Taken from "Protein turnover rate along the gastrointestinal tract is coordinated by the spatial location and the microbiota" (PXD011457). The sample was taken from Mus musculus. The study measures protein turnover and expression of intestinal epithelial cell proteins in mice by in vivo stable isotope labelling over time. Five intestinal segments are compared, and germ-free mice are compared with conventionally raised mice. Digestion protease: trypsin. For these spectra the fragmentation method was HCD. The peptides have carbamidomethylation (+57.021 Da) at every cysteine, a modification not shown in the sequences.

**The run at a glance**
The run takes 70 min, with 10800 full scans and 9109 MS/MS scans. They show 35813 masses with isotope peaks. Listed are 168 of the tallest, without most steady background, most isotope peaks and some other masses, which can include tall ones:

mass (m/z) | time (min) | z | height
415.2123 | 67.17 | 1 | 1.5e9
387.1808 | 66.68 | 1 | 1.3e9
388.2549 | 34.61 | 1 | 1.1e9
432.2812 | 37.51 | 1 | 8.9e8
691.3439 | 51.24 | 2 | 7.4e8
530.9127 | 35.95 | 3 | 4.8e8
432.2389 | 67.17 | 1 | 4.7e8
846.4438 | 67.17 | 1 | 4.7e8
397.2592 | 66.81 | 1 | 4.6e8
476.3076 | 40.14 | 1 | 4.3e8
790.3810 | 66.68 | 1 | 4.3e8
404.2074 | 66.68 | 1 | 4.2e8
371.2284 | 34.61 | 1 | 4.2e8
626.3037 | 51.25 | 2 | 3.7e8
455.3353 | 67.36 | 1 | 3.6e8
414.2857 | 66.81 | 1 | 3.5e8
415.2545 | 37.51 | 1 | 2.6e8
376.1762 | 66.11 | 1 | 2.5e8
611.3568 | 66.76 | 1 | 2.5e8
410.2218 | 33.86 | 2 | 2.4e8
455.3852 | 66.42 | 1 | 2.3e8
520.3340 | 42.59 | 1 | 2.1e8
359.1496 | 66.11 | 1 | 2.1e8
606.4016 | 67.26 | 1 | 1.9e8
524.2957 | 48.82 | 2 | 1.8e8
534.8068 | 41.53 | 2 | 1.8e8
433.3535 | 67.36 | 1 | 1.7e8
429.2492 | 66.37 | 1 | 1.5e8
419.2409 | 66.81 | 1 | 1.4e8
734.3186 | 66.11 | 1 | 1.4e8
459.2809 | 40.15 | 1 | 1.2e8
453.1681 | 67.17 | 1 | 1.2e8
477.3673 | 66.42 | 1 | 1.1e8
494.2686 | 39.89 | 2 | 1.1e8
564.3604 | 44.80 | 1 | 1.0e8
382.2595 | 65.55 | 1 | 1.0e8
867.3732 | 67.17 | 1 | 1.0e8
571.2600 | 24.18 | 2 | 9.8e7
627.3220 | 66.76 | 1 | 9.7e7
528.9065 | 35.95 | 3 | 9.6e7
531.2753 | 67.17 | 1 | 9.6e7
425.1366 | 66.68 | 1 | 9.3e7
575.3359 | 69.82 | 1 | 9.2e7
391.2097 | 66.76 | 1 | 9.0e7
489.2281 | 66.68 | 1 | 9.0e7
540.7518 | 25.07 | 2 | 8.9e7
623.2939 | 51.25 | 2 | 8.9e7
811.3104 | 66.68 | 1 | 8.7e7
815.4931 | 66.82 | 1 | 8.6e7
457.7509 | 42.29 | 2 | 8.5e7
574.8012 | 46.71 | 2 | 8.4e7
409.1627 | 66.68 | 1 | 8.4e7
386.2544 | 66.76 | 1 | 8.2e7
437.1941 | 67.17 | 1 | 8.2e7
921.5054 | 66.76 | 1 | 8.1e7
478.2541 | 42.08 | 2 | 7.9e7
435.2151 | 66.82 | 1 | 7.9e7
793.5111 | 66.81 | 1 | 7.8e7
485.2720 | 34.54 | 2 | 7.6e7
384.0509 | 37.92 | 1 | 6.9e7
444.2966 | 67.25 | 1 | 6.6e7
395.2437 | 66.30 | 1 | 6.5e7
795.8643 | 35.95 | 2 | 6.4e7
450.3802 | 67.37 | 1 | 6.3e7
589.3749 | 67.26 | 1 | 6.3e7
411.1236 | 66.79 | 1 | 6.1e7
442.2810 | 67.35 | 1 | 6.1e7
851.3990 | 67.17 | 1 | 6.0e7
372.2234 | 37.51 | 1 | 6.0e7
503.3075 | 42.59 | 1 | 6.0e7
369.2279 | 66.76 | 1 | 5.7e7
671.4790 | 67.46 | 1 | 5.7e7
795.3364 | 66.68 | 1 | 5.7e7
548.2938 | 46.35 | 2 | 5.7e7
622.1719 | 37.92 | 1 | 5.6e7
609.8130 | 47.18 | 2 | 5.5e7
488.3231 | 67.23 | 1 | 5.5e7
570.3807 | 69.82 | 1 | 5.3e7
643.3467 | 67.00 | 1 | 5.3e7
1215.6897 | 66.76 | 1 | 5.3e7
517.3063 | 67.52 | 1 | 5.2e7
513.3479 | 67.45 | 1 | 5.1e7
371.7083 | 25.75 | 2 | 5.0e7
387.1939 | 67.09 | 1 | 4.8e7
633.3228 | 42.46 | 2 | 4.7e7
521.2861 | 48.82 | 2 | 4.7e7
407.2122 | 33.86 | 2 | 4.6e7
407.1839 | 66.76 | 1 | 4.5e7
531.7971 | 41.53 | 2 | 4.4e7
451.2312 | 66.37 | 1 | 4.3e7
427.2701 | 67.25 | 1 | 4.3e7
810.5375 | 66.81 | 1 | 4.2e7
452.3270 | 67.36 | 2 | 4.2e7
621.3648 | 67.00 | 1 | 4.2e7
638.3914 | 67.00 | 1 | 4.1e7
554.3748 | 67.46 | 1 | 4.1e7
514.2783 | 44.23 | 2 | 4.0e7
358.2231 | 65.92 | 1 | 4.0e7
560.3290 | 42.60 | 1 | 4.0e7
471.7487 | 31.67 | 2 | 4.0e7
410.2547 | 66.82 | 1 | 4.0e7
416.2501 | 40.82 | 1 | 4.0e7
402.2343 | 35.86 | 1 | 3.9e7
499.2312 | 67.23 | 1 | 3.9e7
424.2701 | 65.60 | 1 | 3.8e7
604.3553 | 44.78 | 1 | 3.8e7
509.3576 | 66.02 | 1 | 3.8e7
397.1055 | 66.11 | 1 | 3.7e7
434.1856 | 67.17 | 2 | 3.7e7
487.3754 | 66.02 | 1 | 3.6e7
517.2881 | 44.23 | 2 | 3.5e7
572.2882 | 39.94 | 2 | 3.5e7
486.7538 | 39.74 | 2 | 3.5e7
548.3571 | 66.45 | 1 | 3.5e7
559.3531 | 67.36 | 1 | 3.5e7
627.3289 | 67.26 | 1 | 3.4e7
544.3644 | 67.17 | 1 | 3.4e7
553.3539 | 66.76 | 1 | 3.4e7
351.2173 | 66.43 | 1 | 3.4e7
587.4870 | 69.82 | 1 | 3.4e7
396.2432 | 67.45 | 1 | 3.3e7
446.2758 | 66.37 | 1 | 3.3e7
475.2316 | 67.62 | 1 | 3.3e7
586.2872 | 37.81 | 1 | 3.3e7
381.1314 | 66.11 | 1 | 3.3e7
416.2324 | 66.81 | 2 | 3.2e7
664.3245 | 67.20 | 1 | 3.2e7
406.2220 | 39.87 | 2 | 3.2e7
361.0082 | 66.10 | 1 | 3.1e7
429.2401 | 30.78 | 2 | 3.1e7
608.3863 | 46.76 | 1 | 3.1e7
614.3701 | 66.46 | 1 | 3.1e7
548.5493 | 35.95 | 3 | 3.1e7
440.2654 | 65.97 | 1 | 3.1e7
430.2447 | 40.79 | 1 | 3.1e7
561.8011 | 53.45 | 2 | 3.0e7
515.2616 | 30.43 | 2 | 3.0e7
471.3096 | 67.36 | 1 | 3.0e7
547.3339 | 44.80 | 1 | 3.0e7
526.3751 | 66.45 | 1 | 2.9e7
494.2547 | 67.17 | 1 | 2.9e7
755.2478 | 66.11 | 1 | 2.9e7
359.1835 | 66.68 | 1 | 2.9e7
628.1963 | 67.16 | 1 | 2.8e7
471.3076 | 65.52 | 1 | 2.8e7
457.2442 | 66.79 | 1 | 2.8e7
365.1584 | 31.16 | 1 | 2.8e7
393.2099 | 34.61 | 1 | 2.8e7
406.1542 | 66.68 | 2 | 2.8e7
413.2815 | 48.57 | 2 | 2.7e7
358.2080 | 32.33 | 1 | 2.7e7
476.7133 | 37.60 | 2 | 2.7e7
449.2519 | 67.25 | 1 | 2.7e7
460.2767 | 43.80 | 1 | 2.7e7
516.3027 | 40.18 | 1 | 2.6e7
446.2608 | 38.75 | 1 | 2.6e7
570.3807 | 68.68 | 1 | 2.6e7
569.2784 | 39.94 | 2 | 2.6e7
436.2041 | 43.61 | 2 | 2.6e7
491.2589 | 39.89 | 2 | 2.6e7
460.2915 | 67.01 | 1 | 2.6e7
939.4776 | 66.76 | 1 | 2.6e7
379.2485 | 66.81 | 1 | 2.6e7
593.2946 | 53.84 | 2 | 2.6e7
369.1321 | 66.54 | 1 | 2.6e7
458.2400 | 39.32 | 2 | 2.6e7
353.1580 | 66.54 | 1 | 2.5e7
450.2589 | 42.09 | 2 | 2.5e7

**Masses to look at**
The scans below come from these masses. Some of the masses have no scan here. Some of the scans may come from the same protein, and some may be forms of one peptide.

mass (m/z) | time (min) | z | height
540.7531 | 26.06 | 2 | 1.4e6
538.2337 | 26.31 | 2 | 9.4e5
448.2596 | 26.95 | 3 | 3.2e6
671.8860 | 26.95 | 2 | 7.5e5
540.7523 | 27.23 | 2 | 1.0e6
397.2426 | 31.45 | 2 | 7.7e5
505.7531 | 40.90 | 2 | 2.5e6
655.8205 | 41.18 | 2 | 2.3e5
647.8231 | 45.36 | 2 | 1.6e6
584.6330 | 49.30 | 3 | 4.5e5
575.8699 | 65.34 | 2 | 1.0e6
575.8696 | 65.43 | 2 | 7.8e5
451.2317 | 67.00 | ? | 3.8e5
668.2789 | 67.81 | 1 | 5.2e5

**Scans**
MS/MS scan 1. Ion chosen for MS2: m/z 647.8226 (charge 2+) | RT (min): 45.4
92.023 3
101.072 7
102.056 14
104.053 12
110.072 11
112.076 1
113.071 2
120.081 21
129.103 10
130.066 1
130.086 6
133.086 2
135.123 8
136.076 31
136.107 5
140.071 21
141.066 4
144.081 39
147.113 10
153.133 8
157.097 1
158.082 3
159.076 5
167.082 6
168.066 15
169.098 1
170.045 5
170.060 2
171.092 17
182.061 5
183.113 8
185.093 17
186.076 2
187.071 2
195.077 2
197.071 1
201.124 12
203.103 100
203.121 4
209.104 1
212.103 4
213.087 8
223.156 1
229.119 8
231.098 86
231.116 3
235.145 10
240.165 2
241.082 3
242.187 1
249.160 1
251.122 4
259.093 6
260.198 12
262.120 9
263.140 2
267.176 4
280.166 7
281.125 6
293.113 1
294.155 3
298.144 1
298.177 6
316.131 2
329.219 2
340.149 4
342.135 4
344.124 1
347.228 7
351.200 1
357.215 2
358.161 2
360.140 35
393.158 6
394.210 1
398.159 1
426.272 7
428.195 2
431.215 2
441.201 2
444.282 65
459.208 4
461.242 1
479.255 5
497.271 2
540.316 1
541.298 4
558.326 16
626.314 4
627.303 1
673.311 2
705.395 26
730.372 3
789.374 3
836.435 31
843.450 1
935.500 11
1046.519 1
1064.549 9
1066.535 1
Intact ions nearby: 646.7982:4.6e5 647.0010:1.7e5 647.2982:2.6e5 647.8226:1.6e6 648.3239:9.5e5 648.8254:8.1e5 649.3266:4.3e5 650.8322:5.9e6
Top hit: TEEVMFNPSLK (0.99)
Source protein: Carbonic anhydrase 6 (Ca6, P18761)
Identified fragments: 147.113 y(1); 260.198 y(2); 347.228 y(3); 444.282 y(4); 558.326 y(5); 705.395 y(6); 836.435 y(7); 935.500 y(8); 1064.549 y(9); 231.098 b(2); 360.140 b(3); 459.208 b(4); 129.103 y(1)-H2O; 130.086 y(1)-NH3; 242.187 y(2)-H2O; 329.219 y(3)-H2O; 426.272 y(4)-H2O; 540.316 y(5)-H2O; 541.298 y(5)-NH3; 213.087 b(2)-H2O; 342.135 b(3)-H2O; 441.201 b(4)-H2O; 203.103 a(2); 431.215 a(4); 157.097 internal PS-CO; 167.082 internal PS-H2O; 183.113 internal SL-H2O; 185.093 internal PS; 201.124 internal SL; 203.121 internal VM-CO; 212.103 internal NP; 229.119 internal EV; 231.116 internal VM; 241.082 internal EE-H2O; 259.093 internal EE; 262.120 internal FN; 280.166 internal PSL-H2O; 298.177 internal PSL; 340.149 internal EEV-H2O; 358.161 internal EEV; 393.158 internal MFN; 102.056 imm. E; 104.053 imm. M; 120.081 imm. F

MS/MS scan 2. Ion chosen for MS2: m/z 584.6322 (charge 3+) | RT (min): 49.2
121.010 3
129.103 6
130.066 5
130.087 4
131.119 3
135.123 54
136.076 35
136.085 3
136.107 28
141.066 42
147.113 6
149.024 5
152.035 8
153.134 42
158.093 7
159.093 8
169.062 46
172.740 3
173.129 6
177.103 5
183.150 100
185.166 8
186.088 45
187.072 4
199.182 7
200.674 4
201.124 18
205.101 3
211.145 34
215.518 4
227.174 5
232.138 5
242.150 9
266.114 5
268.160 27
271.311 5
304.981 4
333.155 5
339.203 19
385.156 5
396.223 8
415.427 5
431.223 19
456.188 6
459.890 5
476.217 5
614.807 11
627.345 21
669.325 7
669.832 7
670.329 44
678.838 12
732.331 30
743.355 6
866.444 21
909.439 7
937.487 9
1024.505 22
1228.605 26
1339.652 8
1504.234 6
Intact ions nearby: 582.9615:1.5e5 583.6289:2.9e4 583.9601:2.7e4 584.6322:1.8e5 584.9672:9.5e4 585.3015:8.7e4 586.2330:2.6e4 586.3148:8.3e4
Top hit: ANPIQGFSAK[+6.0201]WDYDK[+6.0201] (0.99)
Source protein: Cytochrome c oxidase subunit 4 isoform 1, mitochondrial (Cox4i1, P19783)
Identified fragments: 153.134 y(1); 268.160 y(2); 431.223 y(3); 732.331 y(5); 866.444 y(6); 937.487 y(7); 1024.505 y(8); 1228.605 y(10); 614.807 y(10)++; 678.838 y(11)++; 186.088 b(2); 396.223 b(4); 135.123 y(1)-H2O; 136.107 y(1)-NH3; 1339.652 y(11)-NH3; 669.832 y(11)-H2O++; 670.329 y(11)-NH3++; 169.062 b(2)-NH3; 266.114 b(3)-NH3; 158.093 a(2); 183.150 internal PI-CO; 211.145 internal PI; 242.150 internal IQ; 333.155 internal QGF; 339.203 internal PIQ; 136.076 imm. Y; 159.093 imm. W

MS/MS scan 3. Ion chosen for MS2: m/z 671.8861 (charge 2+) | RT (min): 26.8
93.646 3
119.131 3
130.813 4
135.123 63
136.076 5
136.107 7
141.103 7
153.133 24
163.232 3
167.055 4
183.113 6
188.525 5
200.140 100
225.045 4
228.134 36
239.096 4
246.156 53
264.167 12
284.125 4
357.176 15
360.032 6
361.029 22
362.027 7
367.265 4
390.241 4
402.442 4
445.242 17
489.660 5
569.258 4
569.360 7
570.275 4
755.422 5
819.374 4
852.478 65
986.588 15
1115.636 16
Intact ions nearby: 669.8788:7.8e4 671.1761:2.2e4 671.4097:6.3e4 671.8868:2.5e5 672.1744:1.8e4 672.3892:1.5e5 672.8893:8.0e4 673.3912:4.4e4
Top hit: NIEK[+6.0201]PGETTTLK[+6.0201] (0.99)
Source protein: Carbonic anhydrase 6 (Ca6, P18761)
Identified fragments: 153.133 y(1); 367.265 y(3); 569.360 y(5); 755.422 y(7); 852.478 y(8); 986.588 y(9); 1115.636 y(10); 228.134 b(2); 357.176 b(3); 135.123 y(1)-H2O; 136.107 y(1)-NH3; 200.140 a(2); 246.156 internal EK[+6.0201]-H2O; 264.167 internal EK[+6.0201]; 284.125 internal PGE

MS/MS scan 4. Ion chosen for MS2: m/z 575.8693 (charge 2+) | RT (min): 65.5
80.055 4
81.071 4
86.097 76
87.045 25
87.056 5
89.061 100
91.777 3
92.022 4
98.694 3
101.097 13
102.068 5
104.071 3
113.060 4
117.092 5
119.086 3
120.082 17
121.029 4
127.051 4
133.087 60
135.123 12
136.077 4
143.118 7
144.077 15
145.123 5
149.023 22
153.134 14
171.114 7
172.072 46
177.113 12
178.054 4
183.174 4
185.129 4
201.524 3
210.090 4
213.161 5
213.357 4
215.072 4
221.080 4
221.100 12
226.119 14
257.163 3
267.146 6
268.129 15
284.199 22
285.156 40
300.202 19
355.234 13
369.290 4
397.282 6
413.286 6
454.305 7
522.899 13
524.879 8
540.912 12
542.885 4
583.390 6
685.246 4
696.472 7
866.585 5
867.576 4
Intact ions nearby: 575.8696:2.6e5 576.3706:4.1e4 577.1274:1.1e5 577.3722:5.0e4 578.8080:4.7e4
Top hit: NGLAVLAVLFK[+6.0201] (0.99)
Source protein: Carbonic anhydrase 6 (Ca6, P18761)
Identified fragments: 153.134 y(1); 300.202 y(2); 413.286 y(3); 583.390 y(5); 696.472 y(6); 866.585 y(8); 172.072 b(2); 285.156 b(3); 135.123 y(1)-H2O; 267.146 b(3)-H2O; 268.129 b(3)-NH3; 87.056 a(1); 144.077 a(2); 257.163 a(3); 284.199 internal LAV; 355.234 internal AVLA; 397.282 internal LAVL; 86.097 imm. L/I; 120.082 imm. F

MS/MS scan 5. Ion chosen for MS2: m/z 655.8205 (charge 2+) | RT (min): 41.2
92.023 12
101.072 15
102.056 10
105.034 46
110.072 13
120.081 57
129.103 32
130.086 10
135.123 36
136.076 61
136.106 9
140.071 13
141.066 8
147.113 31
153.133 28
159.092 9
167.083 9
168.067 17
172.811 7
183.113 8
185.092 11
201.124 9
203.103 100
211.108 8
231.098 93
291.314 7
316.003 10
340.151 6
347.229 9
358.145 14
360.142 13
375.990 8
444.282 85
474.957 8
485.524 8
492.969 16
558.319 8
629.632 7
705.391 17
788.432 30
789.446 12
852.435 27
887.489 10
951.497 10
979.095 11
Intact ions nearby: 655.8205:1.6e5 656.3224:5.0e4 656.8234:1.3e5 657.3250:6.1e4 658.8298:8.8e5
Compared with scan 1, this peptide measures about 16.00 Da heavier. Recurring here: scan 1's b(2), b(3), y(1), y(3), y(4) and y(6). Shifted by that mass: that scan's y(7) to 852.435, y(8) to 951.497.
Top hit: TEEVM[+15.9949]FNPSLK (0.99)
Source protein: Carbonic anhydrase 6 (Ca6, P18761)
Identified fragments: 147.113 y(1); 347.229 y(3); 444.282 y(4); 705.391 y(6); 852.435 y(7); 951.497 y(8); 231.098 b(2); 360.142 b(3); 129.103 y(1)-H2O; 130.086 y(1)-NH3; 788.432 y(7)-CH4SO; 203.103 a(2); 167.083 internal PS-H2O; 183.113 internal SL-H2O; 185.092 internal PS; 201.124 internal SL; 102.056 imm. E; 120.081 imm. F

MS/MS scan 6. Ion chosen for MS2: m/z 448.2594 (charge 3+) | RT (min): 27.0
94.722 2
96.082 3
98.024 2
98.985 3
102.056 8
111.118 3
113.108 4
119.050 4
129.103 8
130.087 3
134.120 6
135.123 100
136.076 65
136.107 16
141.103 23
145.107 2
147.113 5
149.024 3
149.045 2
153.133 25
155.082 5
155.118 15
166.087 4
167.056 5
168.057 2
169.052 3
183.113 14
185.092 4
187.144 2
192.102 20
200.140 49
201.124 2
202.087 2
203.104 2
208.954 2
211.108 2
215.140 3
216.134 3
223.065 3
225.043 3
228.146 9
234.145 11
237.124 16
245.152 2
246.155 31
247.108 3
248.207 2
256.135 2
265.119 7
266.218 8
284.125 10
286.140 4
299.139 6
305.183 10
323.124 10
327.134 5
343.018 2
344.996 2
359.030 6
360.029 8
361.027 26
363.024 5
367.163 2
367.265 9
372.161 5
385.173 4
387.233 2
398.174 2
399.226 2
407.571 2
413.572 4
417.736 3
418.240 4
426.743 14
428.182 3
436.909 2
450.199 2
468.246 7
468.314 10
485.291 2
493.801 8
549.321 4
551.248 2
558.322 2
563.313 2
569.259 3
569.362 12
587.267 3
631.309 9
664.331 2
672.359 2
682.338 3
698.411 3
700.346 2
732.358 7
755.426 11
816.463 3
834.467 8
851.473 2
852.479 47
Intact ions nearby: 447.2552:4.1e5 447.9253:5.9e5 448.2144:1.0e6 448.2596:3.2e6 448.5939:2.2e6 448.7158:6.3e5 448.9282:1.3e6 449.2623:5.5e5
Same neutral mass as scan 3, in a different charge state and at about the same time. The peaks in common include scan 3's y(1), y(3), y(5), y(7) and y(8).
Top hit: NIEK[+6.0201]PGETTTLK[+6.0201] (0.99)
Source protein: Carbonic anhydrase 6 (Ca6, P18761)
Identified fragments: 153.133 y(1); 266.218 y(2); 367.265 y(3); 468.314 y(4); 569.362 y(5); 698.411 y(6); 755.426 y(7); 852.479 y(8); 426.743 y(8)++; 493.801 y(9)++; 558.322 y(10)++; 135.123 y(1)-H2O; 136.107 y(1)-NH3; 248.207 y(2)-H2O; 834.467 y(8)-H2O; 417.736 y(8)-H2O++; 485.291 y(9)-NH3++; 549.321 y(10)-H2O++; 211.108 b(2)-NH3; 200.140 a(2); 284.125 internal PGE; 385.173 internal PGET; 418.240 internal EK[+6.0201]PG; 587.267 internal PGETTT; 102.056 imm. E

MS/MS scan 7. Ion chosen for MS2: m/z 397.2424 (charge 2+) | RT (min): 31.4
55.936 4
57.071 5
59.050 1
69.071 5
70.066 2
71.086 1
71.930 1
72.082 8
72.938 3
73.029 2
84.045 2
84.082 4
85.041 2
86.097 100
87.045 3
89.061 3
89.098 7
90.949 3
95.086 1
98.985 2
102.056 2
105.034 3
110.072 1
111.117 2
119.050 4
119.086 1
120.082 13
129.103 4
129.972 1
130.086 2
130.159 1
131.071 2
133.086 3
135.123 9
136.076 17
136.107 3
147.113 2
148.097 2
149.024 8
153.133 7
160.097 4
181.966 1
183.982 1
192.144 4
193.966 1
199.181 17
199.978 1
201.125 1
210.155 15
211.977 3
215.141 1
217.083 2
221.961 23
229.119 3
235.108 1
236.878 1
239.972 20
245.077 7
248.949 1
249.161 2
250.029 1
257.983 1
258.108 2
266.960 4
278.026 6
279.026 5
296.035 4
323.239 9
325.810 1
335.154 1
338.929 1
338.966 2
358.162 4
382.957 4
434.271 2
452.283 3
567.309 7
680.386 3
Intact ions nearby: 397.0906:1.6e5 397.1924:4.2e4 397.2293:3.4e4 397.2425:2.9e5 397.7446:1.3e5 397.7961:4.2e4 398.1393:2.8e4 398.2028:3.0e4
Top hit: LDEILGK[+6.0201] (0.85)
Source protein: PCNA-interacting partner (Parpbp, Q6IRT3)
Identified fragments: 153.133 y(1); 210.155 y(2); 323.239 y(3); 229.119 b(2); 358.162 b(3); 135.123 y(1)-H2O; 136.107 y(1)-NH3; 192.144 y(2)-H2O; 201.125 a(2); 84.045 imm. E-H2O; 86.097 imm. L/I; 102.056 imm. E

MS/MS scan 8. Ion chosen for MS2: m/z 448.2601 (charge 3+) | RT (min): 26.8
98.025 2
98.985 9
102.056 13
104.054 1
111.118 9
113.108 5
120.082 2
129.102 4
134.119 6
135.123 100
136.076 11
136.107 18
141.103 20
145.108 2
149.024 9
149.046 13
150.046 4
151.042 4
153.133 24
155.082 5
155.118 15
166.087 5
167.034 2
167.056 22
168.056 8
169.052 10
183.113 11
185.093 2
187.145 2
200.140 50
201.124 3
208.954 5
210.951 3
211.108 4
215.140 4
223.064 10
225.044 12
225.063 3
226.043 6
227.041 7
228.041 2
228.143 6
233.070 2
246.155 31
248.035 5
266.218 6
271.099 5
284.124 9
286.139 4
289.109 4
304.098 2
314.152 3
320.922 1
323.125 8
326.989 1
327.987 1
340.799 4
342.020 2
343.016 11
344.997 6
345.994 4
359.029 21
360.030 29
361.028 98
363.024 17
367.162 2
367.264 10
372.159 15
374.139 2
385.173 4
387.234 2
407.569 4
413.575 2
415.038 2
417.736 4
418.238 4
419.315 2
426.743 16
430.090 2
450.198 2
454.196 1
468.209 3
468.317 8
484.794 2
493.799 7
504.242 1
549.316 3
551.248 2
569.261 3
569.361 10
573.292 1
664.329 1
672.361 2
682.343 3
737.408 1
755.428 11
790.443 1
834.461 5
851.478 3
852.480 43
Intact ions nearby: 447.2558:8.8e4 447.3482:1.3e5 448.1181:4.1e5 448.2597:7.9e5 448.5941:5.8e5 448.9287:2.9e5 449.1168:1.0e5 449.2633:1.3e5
The same neutral mass as scan 3, at another charge and at about the same time. Recurring here: that scan's y(1), y(3), y(5), y(7) and y(8).
Top hit: NIEK[+6.0201]PGETTTLK[+6.0201] (0.99)
Source protein: Carbonic anhydrase 6 (Ca6, P18761)
Identified fragments: 153.133 y(1); 266.218 y(2); 367.264 y(3); 468.317 y(4); 569.361 y(5); 755.428 y(7); 852.480 y(8); 426.743 y(8)++; 493.799 y(9)++; 135.123 y(1)-H2O; 136.107 y(1)-NH3; 737.408 y(7)-H2O; 834.461 y(8)-H2O; 417.736 y(8)-H2O++; 484.794 y(9)-H2O++; 549.316 y(10)-H2O++; 211.108 b(2)-NH3; 200.140 a(2); 284.124 internal PGE; 385.173 internal PGET; 418.238 internal EK[+6.0201]PG; 102.056 imm. E

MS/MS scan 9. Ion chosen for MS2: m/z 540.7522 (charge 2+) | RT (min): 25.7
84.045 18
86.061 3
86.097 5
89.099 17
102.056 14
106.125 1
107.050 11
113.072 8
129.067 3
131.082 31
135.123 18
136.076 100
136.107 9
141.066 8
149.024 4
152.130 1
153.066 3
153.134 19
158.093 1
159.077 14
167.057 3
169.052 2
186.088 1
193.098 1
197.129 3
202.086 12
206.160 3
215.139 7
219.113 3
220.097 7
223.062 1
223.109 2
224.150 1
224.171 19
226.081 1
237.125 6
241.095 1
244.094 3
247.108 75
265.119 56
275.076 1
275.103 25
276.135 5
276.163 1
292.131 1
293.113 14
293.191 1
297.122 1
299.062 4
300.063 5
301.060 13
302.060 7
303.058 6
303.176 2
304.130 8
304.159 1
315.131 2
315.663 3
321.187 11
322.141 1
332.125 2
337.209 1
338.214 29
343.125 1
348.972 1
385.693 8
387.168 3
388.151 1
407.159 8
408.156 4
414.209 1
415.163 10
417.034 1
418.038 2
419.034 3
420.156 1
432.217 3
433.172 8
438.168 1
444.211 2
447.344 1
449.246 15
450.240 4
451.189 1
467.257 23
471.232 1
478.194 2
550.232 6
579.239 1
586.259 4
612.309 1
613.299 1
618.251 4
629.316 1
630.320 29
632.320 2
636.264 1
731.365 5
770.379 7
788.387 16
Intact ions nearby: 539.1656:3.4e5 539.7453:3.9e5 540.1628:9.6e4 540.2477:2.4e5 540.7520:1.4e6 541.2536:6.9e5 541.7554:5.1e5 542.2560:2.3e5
Top hit: EYGTYENAK[+6.0201] (0.99)
Source protein: Carbonic anhydrase 6 (Ca6, P18761)
Identified fragments: 153.134 y(1); 224.171 y(2); 338.214 y(3); 467.257 y(4); 630.320 y(5); 315.663 y(5)++; 731.365 y(6); 788.387 y(7); 293.113 b(2); 451.189 b(4); 135.123 y(1)-H2O; 136.107 y(1)-NH3; 206.160 y(2)-H2O; 321.187 y(3)-NH3; 449.246 y(4)-H2O; 612.309 y(5)-H2O; 613.299 y(5)-NH3; 770.379 y(7)-H2O; 385.693 y(7)-H2O++; 275.103 b(2)-H2O; 332.125 b(3)-H2O; 433.172 b(4)-H2O; 102.056 a(1); 265.119 a(2); 322.141 a(3); 131.082 internal GT-CO; 141.066 internal GT-H2O; 158.093 internal NA-CO; 159.077 internal GT; 186.088 internal NA; 226.081 internal EN-H2O; 244.094 internal EN; 297.122 internal ENA-H2O; 315.131 internal ENA; 407.159 internal YEN; 478.194 internal YENA; 84.045 imm. E-H2O; 136.076 imm. Y

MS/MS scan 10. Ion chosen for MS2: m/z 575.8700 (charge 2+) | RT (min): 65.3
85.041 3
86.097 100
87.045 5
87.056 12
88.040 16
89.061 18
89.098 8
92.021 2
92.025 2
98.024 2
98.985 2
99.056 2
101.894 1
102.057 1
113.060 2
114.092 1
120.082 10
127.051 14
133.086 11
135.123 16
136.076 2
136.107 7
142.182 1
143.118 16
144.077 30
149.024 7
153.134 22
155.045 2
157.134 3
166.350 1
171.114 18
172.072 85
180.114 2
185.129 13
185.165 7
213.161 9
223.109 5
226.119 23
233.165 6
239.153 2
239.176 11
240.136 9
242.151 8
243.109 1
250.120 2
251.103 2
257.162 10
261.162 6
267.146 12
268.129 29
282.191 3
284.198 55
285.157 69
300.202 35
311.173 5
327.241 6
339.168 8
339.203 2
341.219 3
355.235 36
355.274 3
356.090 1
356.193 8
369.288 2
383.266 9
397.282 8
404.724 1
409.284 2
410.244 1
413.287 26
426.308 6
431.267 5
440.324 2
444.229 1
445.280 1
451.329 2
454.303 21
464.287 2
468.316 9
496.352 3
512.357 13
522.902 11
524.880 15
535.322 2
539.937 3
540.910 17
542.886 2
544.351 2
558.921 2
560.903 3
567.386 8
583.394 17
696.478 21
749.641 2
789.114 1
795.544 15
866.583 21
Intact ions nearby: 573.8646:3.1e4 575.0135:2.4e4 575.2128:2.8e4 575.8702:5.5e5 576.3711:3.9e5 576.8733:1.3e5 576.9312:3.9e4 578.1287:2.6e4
The same precursor as scan 4 and at about the same time. Recurring here: scan 4's b(2), b(3), y(1), y(2), y(3), y(5), y(6) and y(8).
Top hit: NGLAVLAVLFK[+6.0201] (0.99)
Source protein: Carbonic anhydrase 6 (Ca6, P18761)
Identified fragments: 153.134 y(1); 300.202 y(2); 413.287 y(3); 512.357 y(4); 583.394 y(5); 696.478 y(6); 795.544 y(7); 866.583 y(8); 172.072 b(2); 285.157 b(3); 356.193 b(4); 135.123 y(1)-H2O; 136.107 y(1)-NH3; 282.191 y(2)-H2O; 155.045 b(2)-NH3; 267.146 b(3)-H2O; 268.129 b(3)-NH3; 339.168 b(4)-NH3; 87.056 a(1); 144.077 a(2); 257.162 a(3); 143.118 internal GL-CO; 157.134 internal LA-CO; 171.114 internal GL; 185.129 internal LA; 185.165 internal VL-CO; 213.161 internal VL; 233.165 internal LF-CO; 242.151 internal GLA; 261.162 internal LF; 284.198 internal LAV; 341.219 internal GLAV; 355.235 internal AVLA; 383.266 internal VLAV; 397.282 internal LAVL; 431.267 internal AVLF; 86.097 imm. L/I; 120.082 imm. F

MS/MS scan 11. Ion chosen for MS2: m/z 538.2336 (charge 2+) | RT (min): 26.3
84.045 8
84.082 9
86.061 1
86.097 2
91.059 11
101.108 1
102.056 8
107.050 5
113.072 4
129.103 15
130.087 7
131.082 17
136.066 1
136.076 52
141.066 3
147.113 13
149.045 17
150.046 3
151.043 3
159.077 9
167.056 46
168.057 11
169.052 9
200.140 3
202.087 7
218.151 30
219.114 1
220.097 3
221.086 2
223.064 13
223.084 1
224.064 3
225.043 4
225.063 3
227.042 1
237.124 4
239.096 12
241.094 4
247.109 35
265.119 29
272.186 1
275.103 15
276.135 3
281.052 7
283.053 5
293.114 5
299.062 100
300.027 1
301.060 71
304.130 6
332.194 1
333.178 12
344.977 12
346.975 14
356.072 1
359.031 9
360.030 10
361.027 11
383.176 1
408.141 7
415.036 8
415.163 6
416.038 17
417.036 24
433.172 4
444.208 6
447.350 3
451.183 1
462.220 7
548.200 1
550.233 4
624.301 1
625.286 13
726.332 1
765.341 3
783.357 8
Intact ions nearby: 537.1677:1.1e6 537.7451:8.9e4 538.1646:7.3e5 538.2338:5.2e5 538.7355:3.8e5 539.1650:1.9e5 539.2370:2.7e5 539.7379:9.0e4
Relative to scan 9, the neutral mass is about 5.04 Da lighter. Shared peaks include scan 9's b(2) and b(4). Moved by the same mass: that scan's y(3) to 333.178, y(4) to 462.220, y(5) to 625.286, y(6) to 726.332, y(7) to 783.357.
Top hit: EYGTYEN[+0.9840]AK (0.99)
Source protein: Carbonic anhydrase 6 (Ca6, P18761)
Identified fragments: 147.113 y(1); 218.151 y(2); 333.178 y(3); 462.220 y(4); 625.286 y(5); 726.332 y(6); 783.357 y(7); 293.114 b(2); 451.183 b(4); 129.103 y(1)-H2O; 130.087 y(1)-NH3; 200.140 y(2)-H2O; 444.208 y(4)-H2O; 765.341 y(7)-H2O; 383.176 y(7)-H2O++; 275.103 b(2)-H2O; 433.172 b(4)-H2O; 102.056 a(1); 265.119 a(2); 408.141 internal YEN[+0.9840]; 84.045 imm. E-H2O; 84.082 imm. K-NH3; 101.108 imm. K; 136.076 imm. Y

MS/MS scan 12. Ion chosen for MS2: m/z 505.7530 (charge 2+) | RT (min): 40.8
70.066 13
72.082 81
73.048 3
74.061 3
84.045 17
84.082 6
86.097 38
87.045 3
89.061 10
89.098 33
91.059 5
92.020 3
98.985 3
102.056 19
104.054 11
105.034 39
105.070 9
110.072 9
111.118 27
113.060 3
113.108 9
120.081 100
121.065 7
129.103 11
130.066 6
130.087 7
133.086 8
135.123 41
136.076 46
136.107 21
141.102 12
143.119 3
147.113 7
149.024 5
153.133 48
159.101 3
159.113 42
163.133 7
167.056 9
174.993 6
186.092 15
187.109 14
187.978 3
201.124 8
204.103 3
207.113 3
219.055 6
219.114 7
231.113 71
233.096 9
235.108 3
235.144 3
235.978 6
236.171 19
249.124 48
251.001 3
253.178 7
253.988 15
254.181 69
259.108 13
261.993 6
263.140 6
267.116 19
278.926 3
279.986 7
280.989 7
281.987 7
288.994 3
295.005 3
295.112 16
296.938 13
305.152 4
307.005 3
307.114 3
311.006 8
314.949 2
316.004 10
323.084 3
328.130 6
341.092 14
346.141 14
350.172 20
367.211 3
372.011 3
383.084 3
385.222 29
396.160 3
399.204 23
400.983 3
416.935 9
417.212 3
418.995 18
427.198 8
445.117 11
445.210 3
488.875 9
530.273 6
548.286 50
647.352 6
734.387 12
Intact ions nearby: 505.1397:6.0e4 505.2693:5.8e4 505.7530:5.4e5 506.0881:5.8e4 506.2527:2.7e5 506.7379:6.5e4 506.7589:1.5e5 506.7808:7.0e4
Top hit: EFSVYMTK[+6.0201] (0.99)
Source protein: Aspartate aminotransferase, mitochondrial (Got2, P05202)
Identified fragments: 153.133 y(1); 254.181 y(2); 385.222 y(3); 548.286 y(4); 647.352 y(5); 734.387 y(6); 135.123 y(1)-H2O; 136.107 y(1)-NH3; 236.171 y(2)-H2O; 367.211 y(3)-H2O; 530.273 y(4)-H2O; 259.108 b(2)-H2O; 346.141 b(3)-H2O; 445.210 b(4)-H2O; 102.056 a(1); 249.124 a(2); 159.113 internal SV-CO; 187.109 internal SV; 207.113 internal FS-CO; 233.096 internal MT; 235.108 internal FS; 235.144 internal VY-CO; 263.140 internal VY; 267.116 internal YM-CO; 295.112 internal YM; 350.172 internal SVY; 396.160 internal YMT; 72.082 imm. V; 74.061 imm. T; 84.045 imm. E-H2O; 104.054 imm. M; 120.081 imm. F; 136.076 imm. Y

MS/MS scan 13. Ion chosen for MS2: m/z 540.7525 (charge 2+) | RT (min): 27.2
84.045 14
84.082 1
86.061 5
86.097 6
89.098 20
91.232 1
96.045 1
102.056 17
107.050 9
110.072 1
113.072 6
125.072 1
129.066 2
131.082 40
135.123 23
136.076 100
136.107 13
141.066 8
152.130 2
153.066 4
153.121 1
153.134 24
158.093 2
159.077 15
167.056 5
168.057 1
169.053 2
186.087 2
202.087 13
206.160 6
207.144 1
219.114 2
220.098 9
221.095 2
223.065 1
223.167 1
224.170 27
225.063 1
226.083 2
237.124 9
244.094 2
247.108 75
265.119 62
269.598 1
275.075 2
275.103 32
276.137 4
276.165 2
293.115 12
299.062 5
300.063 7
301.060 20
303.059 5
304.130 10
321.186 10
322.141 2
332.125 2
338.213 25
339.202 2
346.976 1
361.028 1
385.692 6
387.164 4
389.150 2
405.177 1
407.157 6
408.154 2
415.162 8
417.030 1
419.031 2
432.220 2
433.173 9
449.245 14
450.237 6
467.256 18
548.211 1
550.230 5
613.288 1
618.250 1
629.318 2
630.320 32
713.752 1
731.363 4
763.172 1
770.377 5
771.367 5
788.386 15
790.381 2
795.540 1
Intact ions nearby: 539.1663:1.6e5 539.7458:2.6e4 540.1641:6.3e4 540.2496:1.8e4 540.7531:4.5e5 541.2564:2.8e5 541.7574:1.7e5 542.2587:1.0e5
The same precursor as scan 9, but 2 min later. Shared peaks include that scan's b(2), y(1), y(2), y(3), y(4), y(5), y(6) and y(7).
Top hit: EYGTYENAK[+6.0201] (0.99)
Source protein: Carbonic anhydrase 6 (Ca6, P18761)
Identified fragments: 153.134 y(1); 224.170 y(2); 338.213 y(3); 467.256 y(4); 630.320 y(5); 731.363 y(6); 788.386 y(7); 293.115 b(2); 135.123 y(1)-H2O; 136.107 y(1)-NH3; 206.160 y(2)-H2O; 207.144 y(2)-NH3; 321.186 y(3)-NH3; 449.245 y(4)-H2O; 613.288 y(5)-NH3; 770.377 y(7)-H2O; 771.367 y(7)-NH3; 385.692 y(7)-H2O++; 275.103 b(2)-H2O; 332.125 b(3)-H2O; 433.173 b(4)-H2O; 102.056 a(1); 265.119 a(2); 322.141 a(3); 131.082 internal GT-CO; 141.066 internal GT-H2O; 158.093 internal NA-CO; 159.077 internal GT; 186.087 internal NA; 226.083 internal EN-H2O; 244.094 internal EN; 407.157 internal YEN; 84.045 imm. E-H2O; 136.076 imm. Y

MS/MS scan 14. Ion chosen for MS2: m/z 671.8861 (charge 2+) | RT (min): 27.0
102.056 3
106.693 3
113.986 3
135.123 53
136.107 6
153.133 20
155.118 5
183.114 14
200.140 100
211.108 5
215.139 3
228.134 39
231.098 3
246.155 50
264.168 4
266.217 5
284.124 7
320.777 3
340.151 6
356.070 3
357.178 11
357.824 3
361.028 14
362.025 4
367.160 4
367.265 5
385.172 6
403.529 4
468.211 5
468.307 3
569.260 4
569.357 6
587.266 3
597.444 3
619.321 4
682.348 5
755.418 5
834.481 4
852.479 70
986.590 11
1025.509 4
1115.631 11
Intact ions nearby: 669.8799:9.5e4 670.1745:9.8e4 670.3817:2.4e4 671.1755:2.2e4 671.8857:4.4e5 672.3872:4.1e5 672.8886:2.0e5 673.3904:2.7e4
The same precursor as scan 3 and at about the same time. The peaks in common include scan 3's b(3), y(1), y(3), y(5), y(7), y(8), y(9) and y(10).
Top hit: NIEK[+6.0201]PGETTTLK[+6.0201] (0.99)
Source protein: Carbonic anhydrase 6 (Ca6, P18761)
Identified fragments: 153.133 y(1); 266.217 y(2); 367.265 y(3); 468.307 y(4); 569.357 y(5); 755.418 y(7); 852.479 y(8); 986.590 y(9); 1115.631 y(10); 228.134 b(2); 357.178 b(3); 135.123 y(1)-H2O; 136.107 y(1)-NH3; 834.481 y(8)-H2O; 211.108 b(2)-NH3; 340.151 b(3)-NH3; 200.140 a(2); 215.139 internal TL; 231.098 internal ET; 284.124 internal PGE; 385.172 internal PGET; 587.266 internal PGETTT; 102.056 imm. E

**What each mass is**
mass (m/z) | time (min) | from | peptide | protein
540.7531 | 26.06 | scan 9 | EYGTYENAK[+6.0201] | Ca6
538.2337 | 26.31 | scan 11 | EYGTYEN[+0.9840]AK | Ca6
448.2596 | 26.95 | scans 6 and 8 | NIEK[+6.0201]PGETTTLK[+6.0201] | Ca6
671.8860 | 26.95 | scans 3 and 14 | NIEK[+6.0201]PGETTTLK[+6.0201] | Ca6
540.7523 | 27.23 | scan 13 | EYGTYENAK[+6.0201] | Ca6
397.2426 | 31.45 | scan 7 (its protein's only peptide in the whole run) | LDEILGK[+6.0201] | Parpbp (rests on one peptide)
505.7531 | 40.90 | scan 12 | EFSVYMTK[+6.0201] | Got2
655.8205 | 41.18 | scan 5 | TEEVM[+15.9949]FNPSLK | Ca6
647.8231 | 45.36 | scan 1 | TEEVMFNPSLK | Ca6
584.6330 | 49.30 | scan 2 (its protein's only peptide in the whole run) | ANPIQGFSAK[+6.0201]WDYDK[+6.0201] | Cox4i1 (rests on one peptide)
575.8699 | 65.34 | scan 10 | NGLAVLAVLFK[+6.0201] | Ca6
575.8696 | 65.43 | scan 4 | NGLAVLAVLFK[+6.0201] | Ca6
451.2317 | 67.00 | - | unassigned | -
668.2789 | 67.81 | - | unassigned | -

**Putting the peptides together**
- Scans 1, 3, 4, 5, 6, 8, 9, 10, 11, 13 and 14: 4 peptides of Carbonic anhydrase 6 (Ca6, P18761). These scans cover residues 53-63, 144-152, 156-166 and 185-196 of its 317 residues.